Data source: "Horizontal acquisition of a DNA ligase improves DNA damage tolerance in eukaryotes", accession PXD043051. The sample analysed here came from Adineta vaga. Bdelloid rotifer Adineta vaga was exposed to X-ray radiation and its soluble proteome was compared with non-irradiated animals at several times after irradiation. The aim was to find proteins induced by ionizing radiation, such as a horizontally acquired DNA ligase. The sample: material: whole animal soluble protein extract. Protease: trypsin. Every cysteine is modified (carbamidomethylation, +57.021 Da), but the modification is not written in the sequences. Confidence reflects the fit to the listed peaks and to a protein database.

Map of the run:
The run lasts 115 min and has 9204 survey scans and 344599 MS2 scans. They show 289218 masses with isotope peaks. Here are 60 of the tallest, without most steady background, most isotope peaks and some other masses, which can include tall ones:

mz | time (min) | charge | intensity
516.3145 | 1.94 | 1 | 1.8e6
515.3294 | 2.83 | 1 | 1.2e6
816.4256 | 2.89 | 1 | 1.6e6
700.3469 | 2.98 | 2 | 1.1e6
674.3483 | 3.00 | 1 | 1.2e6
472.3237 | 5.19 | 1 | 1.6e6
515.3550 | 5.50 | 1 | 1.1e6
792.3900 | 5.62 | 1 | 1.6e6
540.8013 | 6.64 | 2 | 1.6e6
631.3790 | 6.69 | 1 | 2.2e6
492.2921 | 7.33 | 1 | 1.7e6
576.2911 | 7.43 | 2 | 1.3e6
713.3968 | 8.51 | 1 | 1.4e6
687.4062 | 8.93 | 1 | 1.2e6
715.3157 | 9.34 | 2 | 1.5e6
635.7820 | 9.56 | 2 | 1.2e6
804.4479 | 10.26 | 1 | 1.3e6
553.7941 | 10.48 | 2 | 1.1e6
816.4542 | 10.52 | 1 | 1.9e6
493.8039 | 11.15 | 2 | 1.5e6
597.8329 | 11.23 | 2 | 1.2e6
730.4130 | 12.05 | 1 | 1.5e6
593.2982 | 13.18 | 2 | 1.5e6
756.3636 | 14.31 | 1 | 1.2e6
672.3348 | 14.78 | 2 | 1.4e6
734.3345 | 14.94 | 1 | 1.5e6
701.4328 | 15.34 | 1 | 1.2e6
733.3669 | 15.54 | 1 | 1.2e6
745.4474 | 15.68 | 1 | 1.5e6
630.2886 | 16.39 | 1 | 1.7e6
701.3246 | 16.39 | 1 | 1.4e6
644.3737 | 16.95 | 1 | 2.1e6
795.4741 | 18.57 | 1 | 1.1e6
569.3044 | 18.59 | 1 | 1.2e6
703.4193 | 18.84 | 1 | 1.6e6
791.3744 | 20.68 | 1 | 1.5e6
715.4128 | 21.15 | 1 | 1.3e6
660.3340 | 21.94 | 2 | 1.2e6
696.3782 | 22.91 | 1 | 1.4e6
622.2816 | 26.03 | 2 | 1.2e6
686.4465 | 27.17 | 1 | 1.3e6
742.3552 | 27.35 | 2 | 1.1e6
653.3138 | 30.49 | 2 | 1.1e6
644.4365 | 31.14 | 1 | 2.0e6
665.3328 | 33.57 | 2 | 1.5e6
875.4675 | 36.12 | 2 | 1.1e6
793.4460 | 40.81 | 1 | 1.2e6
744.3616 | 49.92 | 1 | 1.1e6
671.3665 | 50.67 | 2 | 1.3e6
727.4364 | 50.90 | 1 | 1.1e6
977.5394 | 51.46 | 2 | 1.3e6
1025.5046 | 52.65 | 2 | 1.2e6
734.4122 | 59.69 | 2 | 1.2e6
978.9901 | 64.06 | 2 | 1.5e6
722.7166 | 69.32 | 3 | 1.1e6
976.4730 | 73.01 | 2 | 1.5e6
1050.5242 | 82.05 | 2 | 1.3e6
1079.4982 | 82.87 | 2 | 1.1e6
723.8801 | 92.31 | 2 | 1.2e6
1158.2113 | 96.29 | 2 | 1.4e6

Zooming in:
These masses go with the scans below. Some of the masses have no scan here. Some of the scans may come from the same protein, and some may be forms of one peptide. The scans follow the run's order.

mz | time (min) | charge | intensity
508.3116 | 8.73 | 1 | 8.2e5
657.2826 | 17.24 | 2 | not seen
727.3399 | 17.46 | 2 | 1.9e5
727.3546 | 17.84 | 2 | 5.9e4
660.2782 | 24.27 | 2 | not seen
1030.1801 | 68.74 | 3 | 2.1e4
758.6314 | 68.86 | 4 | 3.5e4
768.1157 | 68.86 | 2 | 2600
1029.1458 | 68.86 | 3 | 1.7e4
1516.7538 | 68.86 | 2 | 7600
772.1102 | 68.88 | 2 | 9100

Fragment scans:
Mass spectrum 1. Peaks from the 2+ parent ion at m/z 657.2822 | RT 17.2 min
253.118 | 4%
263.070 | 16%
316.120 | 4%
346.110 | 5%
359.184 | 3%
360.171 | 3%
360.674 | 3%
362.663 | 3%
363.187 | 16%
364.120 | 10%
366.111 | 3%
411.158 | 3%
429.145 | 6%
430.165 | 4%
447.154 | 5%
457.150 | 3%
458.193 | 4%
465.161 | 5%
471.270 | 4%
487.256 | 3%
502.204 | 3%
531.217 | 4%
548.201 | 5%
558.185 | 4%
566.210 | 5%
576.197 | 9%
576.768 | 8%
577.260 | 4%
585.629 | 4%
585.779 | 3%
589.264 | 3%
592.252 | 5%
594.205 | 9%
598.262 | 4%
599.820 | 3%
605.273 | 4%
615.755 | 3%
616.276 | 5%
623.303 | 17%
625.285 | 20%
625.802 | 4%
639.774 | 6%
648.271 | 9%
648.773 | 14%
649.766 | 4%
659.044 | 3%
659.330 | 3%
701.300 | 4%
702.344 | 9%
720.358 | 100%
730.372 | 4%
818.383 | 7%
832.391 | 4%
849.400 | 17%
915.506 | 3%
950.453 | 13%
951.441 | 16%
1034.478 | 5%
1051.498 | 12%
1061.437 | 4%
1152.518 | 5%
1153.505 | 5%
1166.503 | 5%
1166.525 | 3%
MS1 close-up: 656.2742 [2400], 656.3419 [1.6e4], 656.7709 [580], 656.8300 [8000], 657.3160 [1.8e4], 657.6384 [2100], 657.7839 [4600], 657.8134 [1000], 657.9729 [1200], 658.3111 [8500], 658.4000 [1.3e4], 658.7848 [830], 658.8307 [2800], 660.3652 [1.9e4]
Ranked matches:
* M[Oxidation]DTTEPPYSEK [0.99]
Source protein: Elongation factor 1-alpha (EDS130_LOCUS36439, A0A815LK59, Adineta ricciae)
Fragment matches:
b2: 263.070
b3-H2O: 346.110
y3: 363.187
b3: 364.120
b4-H2O: 447.154
b4: 465.161
a5: 566.210
b5-H2O: 576.197
b5: 594.205
y5: 623.303
p-CH4SO++: 625.285
p-H2O++: 648.271
p-NH3++: 648.773
y6-H2O: 702.344
y6: 720.358
y7: 849.400
y8: 950.453
y9-NH3: 1034.478
y9: 1051.498
y10: 1166.525

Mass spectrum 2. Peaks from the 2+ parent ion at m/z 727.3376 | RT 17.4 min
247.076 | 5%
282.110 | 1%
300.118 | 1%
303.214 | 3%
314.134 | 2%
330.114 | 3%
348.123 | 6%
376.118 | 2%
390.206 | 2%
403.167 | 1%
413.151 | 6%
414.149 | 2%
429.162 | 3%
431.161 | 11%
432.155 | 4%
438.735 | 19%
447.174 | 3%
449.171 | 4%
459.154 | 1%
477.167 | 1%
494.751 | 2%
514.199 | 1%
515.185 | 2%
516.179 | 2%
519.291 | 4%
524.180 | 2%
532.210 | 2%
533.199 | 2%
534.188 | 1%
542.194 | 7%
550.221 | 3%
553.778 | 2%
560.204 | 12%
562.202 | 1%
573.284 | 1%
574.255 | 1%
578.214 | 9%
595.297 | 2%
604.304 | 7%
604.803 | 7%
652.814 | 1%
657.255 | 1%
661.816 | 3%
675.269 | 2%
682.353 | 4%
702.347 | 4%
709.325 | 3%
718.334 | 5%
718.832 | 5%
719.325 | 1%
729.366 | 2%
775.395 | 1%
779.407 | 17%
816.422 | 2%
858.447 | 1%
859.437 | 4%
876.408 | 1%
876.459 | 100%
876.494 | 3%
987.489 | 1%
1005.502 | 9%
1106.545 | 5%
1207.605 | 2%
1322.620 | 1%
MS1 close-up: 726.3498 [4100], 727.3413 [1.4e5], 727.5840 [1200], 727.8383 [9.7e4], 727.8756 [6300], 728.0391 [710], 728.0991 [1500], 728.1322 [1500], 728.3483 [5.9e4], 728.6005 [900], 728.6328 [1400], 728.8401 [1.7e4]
Ranked matches:
* MDTTEPPYSEKR [0.99]
Source protein: Elongation factor 1-alpha (EDS130_LOCUS36439, A0A815LK59, Adineta ricciae)
Fragment matches:
b2: 247.076
y2: 303.214
b3-H2O: 330.114
b3: 348.123
y6++: 390.206
b4-H2O: 431.161
y7++: 438.735
int. DTTE: 447.174
b4: 449.171
y4: 519.291
a5: 550.221
y9++: 553.778
b5-H2O: 560.204
int. PPYSE: 574.255
b5: 578.214
y10-H2O++: 595.297
y10++: 604.304
y10++ 13C: 604.803
y11-H2O++: 652.814
b6-H2O: 657.255
y11++: 661.816
b6: 675.269
y5: 682.353
int. PPYSEK: 702.347
p-H2O++: 718.334
p-H2O++ 13C: 718.832
y6: 779.407
y7-H2O: 858.447
y7-NH3: 859.437
y7: 876.459
y8-H2O: 987.489
y8: 1005.502
y9: 1106.545
y10: 1207.605
y11: 1322.620

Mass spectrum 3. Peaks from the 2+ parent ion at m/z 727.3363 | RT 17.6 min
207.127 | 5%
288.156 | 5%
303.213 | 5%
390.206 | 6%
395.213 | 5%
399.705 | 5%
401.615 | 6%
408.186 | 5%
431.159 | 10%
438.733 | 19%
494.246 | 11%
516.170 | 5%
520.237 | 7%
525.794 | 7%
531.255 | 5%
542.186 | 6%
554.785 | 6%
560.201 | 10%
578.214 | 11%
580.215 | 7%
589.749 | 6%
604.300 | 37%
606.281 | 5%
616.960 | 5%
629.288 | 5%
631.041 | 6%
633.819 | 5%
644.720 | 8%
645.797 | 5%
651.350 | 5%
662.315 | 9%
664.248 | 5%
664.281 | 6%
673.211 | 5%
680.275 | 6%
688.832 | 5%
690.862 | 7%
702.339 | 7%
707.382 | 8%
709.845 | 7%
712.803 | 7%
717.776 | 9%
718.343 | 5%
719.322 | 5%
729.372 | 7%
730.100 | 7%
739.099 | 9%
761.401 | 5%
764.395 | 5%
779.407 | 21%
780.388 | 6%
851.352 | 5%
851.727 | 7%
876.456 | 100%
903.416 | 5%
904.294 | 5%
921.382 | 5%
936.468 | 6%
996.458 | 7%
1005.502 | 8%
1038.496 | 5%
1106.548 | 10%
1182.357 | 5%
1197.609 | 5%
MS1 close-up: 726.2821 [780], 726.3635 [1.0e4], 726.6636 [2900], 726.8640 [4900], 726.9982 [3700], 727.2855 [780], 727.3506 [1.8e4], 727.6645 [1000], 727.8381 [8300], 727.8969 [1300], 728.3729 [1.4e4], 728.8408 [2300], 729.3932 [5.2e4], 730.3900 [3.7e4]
The same precursor as scan 2 and at about the same time. The peaks in common include scan 2's y2, y6, y6++, y7, y7++, y8, y9 and y10++.
Ranked matches:
* MDTTEPPYSEKR [0.99]
Source protein: Elongation factor 1-alpha (EDS130_LOCUS36439, A0A815LK59, Adineta ricciae)
Fragment matches:
y2: 303.213
y6++: 390.206
b4-H2O: 431.159
y7++: 438.733
y8-H2O++: 494.246
b5-H2O: 560.201
b5: 578.214
y10++: 604.300
y6-H2O: 761.401
y6: 779.407
y7: 876.456
y8: 1005.502
y9: 1106.548

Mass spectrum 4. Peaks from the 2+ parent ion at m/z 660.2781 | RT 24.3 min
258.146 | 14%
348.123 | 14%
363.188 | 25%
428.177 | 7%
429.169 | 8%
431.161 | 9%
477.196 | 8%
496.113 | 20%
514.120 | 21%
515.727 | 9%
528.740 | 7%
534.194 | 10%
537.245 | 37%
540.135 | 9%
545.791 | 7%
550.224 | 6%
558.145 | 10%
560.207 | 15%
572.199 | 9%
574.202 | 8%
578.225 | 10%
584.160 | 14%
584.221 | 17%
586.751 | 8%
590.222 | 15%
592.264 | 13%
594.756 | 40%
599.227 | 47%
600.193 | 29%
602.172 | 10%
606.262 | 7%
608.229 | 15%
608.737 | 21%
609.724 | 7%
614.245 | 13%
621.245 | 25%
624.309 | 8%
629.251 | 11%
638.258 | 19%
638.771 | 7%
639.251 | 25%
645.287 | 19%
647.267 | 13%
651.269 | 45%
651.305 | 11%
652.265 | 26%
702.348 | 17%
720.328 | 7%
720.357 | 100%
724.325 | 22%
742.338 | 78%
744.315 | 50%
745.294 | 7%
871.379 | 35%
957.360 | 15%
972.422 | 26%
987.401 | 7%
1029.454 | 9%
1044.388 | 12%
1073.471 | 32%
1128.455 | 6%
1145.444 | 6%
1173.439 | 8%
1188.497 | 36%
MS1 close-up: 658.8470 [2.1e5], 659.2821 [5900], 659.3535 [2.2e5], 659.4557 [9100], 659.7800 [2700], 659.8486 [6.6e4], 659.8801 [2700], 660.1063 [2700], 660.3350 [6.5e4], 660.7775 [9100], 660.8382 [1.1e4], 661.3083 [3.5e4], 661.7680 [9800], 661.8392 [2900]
Compared with scan 1, this peptide measures about 5.99 Da heavier. Shared peaks include scan 1's y3 and y6. Shifted by that mass: scan 1's b5 to 600.193.
Ranked matches:
* MDTTEPPYSEK, carrying a sodium ion in place of a proton (+21.982 Da) at an undetermined site [0.90]
Source protein: Elongation factor 1-alpha (EDS130_LOCUS36439, A0A815LK59, Adineta ricciae)
Fragment matches:
y2-H2O: 258.146
b3: 348.123
y3: 363.188
b4-H2O: 431.161
int. PYSE: 477.196
y9++: 537.245
a5: 572.199
y10++: 594.756
b5: 600.193
p-H2O++: 651.269
y6-H2O: 702.348
y6: 720.357
y7: 871.379
b8: 957.360
y8: 972.422
b9: 1044.388
y9: 1073.471
a10: 1145.444
b10: 1173.439
y10: 1188.497

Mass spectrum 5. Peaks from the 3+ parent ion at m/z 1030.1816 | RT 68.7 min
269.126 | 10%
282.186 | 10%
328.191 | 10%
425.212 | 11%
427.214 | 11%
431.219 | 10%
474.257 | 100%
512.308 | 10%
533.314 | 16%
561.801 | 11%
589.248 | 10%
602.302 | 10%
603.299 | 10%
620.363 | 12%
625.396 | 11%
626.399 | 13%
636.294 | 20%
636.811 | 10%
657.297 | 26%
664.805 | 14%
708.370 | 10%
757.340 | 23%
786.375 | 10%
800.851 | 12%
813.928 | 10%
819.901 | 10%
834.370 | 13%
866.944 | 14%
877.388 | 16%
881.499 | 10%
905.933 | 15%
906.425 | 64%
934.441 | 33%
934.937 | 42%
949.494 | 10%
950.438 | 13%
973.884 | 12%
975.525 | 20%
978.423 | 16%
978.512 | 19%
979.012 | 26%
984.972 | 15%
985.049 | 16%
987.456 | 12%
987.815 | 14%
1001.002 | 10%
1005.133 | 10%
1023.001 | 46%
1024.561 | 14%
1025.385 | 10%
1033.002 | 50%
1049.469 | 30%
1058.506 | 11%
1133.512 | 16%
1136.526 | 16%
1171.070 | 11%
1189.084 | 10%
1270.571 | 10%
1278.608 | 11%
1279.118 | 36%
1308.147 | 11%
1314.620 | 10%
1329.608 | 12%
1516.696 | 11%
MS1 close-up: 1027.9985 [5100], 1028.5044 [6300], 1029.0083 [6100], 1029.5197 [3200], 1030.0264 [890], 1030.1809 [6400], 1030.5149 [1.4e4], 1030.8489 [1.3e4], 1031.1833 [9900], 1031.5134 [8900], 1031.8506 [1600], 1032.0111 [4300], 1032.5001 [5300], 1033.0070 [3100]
Ranked matches: none found

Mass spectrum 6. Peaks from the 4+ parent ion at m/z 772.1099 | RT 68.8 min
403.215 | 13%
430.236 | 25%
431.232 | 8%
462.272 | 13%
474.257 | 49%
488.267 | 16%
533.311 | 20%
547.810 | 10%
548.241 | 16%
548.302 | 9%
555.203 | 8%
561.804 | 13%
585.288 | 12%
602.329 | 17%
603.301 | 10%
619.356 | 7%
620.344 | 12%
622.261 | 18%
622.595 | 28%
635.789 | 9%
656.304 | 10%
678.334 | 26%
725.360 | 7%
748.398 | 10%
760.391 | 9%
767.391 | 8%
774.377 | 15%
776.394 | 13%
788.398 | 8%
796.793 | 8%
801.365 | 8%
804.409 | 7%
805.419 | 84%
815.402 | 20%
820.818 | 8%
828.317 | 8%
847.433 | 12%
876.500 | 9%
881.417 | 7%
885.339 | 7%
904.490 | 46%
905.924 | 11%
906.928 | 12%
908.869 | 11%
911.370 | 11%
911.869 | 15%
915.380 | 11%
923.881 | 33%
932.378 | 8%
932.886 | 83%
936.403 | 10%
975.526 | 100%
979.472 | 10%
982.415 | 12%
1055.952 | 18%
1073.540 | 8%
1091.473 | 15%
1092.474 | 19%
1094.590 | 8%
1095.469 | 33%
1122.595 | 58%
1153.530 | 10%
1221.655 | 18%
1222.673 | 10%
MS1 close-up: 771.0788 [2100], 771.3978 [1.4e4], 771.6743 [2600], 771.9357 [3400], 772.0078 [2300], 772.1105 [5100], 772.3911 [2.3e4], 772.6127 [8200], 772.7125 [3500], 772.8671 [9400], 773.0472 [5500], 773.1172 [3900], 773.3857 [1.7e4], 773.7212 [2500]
Ranked matches:
* KIGYASQGVAFVPISGWHGDNM[Oxidation]IEPTEK with a calcium ion in place of two protons (+37.947 Da); the site is not settled [0.10]
* KIGYASQGVAFVPISGWH[Oxidation]GDNMIEPTEK plus a calcium ion in place of two protons (+37.947 Da), site not determined [0.10]
* KIGYASQGVAFVP[Oxidation]ISGWHGDNMIEPTEK plus a calcium ion in place of two protons (+37.947 Da), site not determined [0.10]
* KIGYASQGVAFVPISGW[Oxidation]HGDNMIEPTEK + a calcium ion in place of two protons (+37.947 Da) (site open) [0.10]
Source protein: Elongation factor 1-alpha (EDS130_LOCUS36439, A0A815LK59, Adineta ricciae), if the peptide is right
Fragment matches for the first candidate:
b8++: 403.215
b4: 462.272
y4: 474.257
b10++: 488.267
b5: 533.311
b11++: 561.804
y5-H2O: 585.288
b6-H2O: 602.329
y5: 603.301
b6: 620.344
y16+++: 622.261
y16+++ 13C: 622.595
int. PISGWH: 678.334
b7: 748.398
b8-NH3: 788.398
b8: 805.419
a9: 876.500
b9: 904.490
y16-H2O++: 923.881
y16++: 932.886
b10: 975.526
y17++: 982.415
y18++: 1055.952
y19++: 1091.473
b11: 1122.595
b12: 1221.655

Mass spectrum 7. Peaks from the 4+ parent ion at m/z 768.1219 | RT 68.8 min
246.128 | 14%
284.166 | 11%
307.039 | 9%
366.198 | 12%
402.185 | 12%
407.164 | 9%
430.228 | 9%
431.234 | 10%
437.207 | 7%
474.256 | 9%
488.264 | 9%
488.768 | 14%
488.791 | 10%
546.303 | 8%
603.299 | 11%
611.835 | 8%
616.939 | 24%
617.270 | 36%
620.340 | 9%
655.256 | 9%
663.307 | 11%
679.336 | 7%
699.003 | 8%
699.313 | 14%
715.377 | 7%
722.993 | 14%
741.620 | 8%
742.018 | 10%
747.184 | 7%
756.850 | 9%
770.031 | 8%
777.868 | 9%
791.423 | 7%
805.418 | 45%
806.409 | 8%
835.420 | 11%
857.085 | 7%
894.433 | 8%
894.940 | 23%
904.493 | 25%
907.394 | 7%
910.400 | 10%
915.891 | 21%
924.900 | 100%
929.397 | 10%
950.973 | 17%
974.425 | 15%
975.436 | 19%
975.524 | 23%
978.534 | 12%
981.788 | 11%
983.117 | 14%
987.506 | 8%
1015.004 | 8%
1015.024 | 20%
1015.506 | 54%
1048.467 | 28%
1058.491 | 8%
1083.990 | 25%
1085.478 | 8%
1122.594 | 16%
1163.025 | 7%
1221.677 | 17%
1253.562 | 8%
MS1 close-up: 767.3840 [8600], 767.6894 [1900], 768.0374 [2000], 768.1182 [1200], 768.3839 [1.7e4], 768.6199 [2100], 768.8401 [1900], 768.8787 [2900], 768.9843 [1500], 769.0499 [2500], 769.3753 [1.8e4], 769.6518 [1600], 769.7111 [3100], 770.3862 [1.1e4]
Ranked matches:
* KIGYASQGVAFVPISGWHGDNMIEPTEK + a potassium ion in place of a proton (+37.956 Da) (site open) [0.40]
Source protein: Elongation factor 1-alpha (EDS130_LOCUS36439, A0A815LK59, Adineta ricciae), if the peptide is right
Fragment matches:
y4: 474.256
b10++: 488.264
y5: 603.299
y16+++: 616.939
y16+++ 13C: 617.270
b6: 620.340
b8: 805.418
b9: 904.493
y16-H2O++: 915.891
y16++: 924.900
y17++: 974.425
b10: 975.524
b11: 1122.594
b12: 1221.677

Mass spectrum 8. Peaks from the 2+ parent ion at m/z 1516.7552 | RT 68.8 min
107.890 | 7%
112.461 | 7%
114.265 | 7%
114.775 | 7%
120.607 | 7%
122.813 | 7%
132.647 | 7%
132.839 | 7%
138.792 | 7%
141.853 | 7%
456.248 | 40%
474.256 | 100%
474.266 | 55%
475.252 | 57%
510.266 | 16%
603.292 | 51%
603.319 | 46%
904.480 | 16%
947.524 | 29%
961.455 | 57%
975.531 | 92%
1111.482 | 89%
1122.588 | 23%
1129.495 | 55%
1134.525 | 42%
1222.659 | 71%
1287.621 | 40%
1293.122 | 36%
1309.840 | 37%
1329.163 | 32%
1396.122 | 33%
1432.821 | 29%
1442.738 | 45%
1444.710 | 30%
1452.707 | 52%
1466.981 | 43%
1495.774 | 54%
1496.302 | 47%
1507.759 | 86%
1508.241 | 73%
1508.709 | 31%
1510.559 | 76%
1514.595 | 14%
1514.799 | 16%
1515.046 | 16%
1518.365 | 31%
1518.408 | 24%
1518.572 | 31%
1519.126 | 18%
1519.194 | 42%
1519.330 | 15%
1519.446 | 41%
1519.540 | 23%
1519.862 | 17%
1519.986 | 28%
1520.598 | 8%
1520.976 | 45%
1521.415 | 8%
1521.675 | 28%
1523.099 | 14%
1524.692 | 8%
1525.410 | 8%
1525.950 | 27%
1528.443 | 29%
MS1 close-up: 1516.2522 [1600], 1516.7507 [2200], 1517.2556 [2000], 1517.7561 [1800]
Ranked matches:
* KIGYASQGVAFVPISGWHGDNMIEPTEK isolated at M+1 [0.60]
Source protein: Elongation factor 1-alpha (EDS130_LOCUS36439, A0A815LK59, Adineta ricciae), if the peptide is right
Fragment matches:
y4-H2O: 456.248
y4: 474.256
y5: 603.292
b6-NH3: 603.319
b9: 904.480
a10: 947.524
y8: 961.455
b10: 975.531
b11: 1122.588
p-NH3++: 1507.759

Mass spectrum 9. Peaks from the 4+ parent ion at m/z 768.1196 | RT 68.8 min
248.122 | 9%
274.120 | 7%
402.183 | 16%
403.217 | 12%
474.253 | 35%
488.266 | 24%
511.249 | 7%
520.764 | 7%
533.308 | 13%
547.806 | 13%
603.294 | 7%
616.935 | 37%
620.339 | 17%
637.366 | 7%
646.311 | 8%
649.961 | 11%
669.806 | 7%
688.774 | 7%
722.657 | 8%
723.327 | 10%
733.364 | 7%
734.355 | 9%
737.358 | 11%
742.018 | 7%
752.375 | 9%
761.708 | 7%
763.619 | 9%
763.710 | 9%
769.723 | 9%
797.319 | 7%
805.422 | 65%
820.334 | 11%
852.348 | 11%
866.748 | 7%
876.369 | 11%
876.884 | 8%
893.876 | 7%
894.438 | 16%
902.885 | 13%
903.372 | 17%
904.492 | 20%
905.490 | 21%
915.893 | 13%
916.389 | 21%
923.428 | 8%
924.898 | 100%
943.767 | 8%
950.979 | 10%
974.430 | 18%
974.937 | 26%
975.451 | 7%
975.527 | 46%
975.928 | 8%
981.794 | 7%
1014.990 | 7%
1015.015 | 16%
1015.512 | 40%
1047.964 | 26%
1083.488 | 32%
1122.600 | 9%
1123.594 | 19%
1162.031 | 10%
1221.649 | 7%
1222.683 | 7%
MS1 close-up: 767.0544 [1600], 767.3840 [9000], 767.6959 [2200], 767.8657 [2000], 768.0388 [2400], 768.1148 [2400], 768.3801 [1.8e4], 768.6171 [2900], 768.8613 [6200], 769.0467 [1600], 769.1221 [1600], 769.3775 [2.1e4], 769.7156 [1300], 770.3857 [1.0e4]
Ranked matches:
* KIGYASQGVAFVPISGWHGDNMIEPTEK, carrying a potassium ion in place of a proton (+37.956 Da) at an undetermined site [0.40]
Source protein: Elongation factor 1-alpha (EDS130_LOCUS36439, A0A815LK59, Adineta ricciae), if the peptide is right
Fragment matches:
b8++: 403.217
y4: 474.253
b10++: 488.266
b5: 533.308
y5: 603.294
y16+++: 616.935
b6: 620.339
y17+++: 649.961
y19+++: 722.657
p-H2O++++: 763.619
b8: 805.422
y15++: 876.369
b9: 904.492
b9 13C: 905.490
y16-H2O++: 915.893
y16-NH3++: 916.389
y16++: 924.898
y17++: 974.430
y17++ 13C: 974.937
b10: 975.527
y18++: 1047.964
y19++: 1083.488
b11: 1122.600
b12: 1221.649

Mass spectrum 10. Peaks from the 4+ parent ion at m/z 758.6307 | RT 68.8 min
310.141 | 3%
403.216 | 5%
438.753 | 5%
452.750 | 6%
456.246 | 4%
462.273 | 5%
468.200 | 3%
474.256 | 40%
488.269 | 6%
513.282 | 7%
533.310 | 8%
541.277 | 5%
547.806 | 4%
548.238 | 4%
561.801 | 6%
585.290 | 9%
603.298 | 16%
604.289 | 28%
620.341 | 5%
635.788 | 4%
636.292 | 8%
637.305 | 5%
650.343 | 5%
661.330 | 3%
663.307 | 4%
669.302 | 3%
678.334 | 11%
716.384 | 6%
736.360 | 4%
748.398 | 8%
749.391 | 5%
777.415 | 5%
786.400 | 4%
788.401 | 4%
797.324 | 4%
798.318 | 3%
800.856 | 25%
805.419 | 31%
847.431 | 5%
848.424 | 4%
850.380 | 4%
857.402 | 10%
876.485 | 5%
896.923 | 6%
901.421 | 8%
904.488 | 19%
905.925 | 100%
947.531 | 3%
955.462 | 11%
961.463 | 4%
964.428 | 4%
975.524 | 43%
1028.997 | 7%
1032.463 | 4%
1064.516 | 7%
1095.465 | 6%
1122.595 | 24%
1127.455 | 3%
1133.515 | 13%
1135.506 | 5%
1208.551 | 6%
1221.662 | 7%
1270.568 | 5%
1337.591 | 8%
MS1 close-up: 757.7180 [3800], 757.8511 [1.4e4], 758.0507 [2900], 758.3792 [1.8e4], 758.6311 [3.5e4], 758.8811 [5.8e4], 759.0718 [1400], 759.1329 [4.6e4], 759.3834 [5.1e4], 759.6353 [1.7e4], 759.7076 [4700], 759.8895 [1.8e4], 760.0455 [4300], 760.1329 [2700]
Ranked matches:
* KIGYASQGVAFVPISGWHGDNMIEPTEK [0.99]
Source protein: Elongation factor 1-alpha (EDS130_LOCUS36439, A0A815LK59, Adineta ricciae)
Fragment matches:
b8++: 403.216
b9++: 452.750
y4-H2O: 456.246
b4: 462.273
int. SGWH: 468.200
y4: 474.256
b10++: 488.269
b5: 533.310
int. PISGW: 541.277
b11++: 561.801
y5-H2O: 585.290
y5: 603.298
y16+++: 604.289
b6: 620.341
y11++: 635.788
y17+++: 637.305
int. PISGWH: 678.334
y6: 716.384
b7: 748.398
b8-NH3: 788.401
y14++: 800.856
b8: 805.419
y7: 847.431
y15++: 857.402
y16-H2O++: 896.923
b9: 904.488
y16++: 905.925
a10: 947.531
y17++: 955.462
y8: 961.463
b10: 975.524
y18++: 1028.997
y19++: 1064.516
b11: 1122.595
y10: 1133.515
b12: 1221.662
y11: 1270.568

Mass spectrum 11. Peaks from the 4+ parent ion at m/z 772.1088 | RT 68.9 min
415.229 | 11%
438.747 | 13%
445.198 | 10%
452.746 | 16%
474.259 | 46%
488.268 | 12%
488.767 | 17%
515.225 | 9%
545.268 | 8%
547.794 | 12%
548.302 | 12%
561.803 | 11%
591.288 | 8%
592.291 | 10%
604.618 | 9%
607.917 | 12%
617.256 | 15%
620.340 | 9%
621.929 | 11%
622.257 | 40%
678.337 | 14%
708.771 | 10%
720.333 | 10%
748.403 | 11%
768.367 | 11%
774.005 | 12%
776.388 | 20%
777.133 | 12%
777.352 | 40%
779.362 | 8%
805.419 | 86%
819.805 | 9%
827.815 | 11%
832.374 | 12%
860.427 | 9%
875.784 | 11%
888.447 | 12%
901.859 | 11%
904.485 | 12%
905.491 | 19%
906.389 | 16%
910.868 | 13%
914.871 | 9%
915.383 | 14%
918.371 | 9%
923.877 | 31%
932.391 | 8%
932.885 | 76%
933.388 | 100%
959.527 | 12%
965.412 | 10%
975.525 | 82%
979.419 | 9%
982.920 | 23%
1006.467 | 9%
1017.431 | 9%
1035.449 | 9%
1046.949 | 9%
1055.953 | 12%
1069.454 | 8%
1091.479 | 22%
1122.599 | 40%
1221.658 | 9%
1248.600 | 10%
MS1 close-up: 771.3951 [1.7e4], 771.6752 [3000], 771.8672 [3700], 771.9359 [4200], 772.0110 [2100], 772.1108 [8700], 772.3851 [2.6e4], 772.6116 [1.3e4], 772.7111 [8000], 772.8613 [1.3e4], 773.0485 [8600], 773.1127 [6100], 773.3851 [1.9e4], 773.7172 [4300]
Ranked matches:
* KIGYASQGVAFVPISGWHGDNM[Oxidation]IEPTEK + a calcium ion in place of two protons (+37.947 Da) (site open) [0.30]
Source protein: Elongation factor 1-alpha (EDS130_LOCUS36439, A0A815LK59, Adineta ricciae), if the peptide is right
Fragment matches:
b9++: 452.746
y4: 474.259
b10++: 488.268
b11++: 561.803
b6: 620.340
y16+++: 622.257
int. PISGWH: 678.337
b7: 748.403
b8: 805.419
y14++: 827.815
b9: 904.485
y16-H2O++: 923.877
y16++: 932.885
y16++ 13C: 933.388
b10: 975.525
y18-H2O++: 1046.949
y18++: 1055.953
y19++: 1091.479
b11: 1122.599
b12: 1221.658

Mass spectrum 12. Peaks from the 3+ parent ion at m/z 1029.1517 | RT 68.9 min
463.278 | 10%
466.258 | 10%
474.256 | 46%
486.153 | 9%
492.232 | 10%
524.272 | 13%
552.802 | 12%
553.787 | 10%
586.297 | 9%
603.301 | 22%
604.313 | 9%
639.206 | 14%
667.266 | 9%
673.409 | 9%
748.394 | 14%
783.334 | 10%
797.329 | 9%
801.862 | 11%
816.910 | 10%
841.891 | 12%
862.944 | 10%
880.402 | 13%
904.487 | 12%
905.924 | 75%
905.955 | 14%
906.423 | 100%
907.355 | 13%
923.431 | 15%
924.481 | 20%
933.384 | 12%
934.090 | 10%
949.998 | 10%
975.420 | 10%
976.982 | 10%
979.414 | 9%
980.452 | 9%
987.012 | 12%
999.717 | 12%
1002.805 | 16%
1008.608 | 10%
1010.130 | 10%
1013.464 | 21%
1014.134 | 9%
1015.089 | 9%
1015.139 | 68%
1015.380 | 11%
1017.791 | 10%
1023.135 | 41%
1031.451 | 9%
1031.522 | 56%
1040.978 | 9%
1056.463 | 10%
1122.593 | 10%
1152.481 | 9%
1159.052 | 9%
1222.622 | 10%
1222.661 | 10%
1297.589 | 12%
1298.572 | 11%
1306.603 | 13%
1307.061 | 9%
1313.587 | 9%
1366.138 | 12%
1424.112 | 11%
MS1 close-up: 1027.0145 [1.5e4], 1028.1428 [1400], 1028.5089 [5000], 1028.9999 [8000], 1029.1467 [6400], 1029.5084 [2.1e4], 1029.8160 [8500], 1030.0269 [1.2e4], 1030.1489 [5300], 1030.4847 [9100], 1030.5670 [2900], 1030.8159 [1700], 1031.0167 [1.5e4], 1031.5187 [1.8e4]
Ranked matches:
* KIGYASQGVAFVPISGWHGDNM[Oxidation]IEPTEK with a calcium ion in place of two protons (+37.947 Da); the site is not settled [0.35]
Source protein: Elongation factor 1-alpha (EDS130_LOCUS36439, A0A815LK59, Adineta ricciae), if the peptide is right
Fragment matches:
y4: 474.256
y5: 603.301
b7: 748.394
b9: 904.487
b18++: 949.998
b11: 1122.593
b24-H2O++: 1297.589
b24++: 1306.603

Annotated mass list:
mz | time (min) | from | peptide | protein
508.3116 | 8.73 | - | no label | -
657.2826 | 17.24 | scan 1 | M[Oxidation]DTTEPPYSEK | Elongation factor 1-alpha (A0A815LK59)
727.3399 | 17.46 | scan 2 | MDTTEPPYSEKR | Elongation factor 1-alpha (A0A815LK59)
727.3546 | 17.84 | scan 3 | MDTTEPPYSEKR | Elongation factor 1-alpha (A0A815LK59)
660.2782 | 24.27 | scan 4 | MDTTEPPYSEK plus a sodium ion in place of a proton (+21.982 Da), site not determined | Elongation factor 1-alpha (A0A815LK59)
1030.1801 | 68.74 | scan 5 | no label | -
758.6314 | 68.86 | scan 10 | KIGYASQGVAFVPISGWHGDNMIEPTEK | Elongation factor 1-alpha (A0A815LK59)
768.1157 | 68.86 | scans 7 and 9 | KIGYASQGVAFVPISGWHGDNMIEPTEK with a potassium ion in place of a proton (+37.956 Da); the site is not settled (only a guess) | Elongation factor 1-alpha (A0A815LK59), if the peptide is right
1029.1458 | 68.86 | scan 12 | KIGYASQGVAFVPISGWHGDNM[Oxidation]IEPTEK with a calcium ion in place of two protons (+37.947 Da) (unlocalised) (only a guess) | Elongation factor 1-alpha (A0A815LK59), if the peptide is right
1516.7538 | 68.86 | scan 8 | KIGYASQGVAFVPISGWHGDNMIEPTEK isolated at M+1 (uncertain) | Elongation factor 1-alpha (A0A815LK59), if the peptide is right
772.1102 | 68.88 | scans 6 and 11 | KIGYASQGVAFVPISGWHGDNM[Oxidation]IEPTEK with a calcium ion in place of two protons (+37.947 Da) (unlocalised) (only a guess) | Elongation factor 1-alpha (A0A815LK59), if the peptide is right

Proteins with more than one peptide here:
- Scans 1, 2, 3, 4 and 10: 3 peptides of Elongation factor 1-alpha (EDS130_LOCUS36439, A0A815LK59, Adineta ricciae). These scans cover residues 155-166 and 180-207 of its 464 residues. Scans 6, 7, 8, 9, 11 and 12 may belong here too.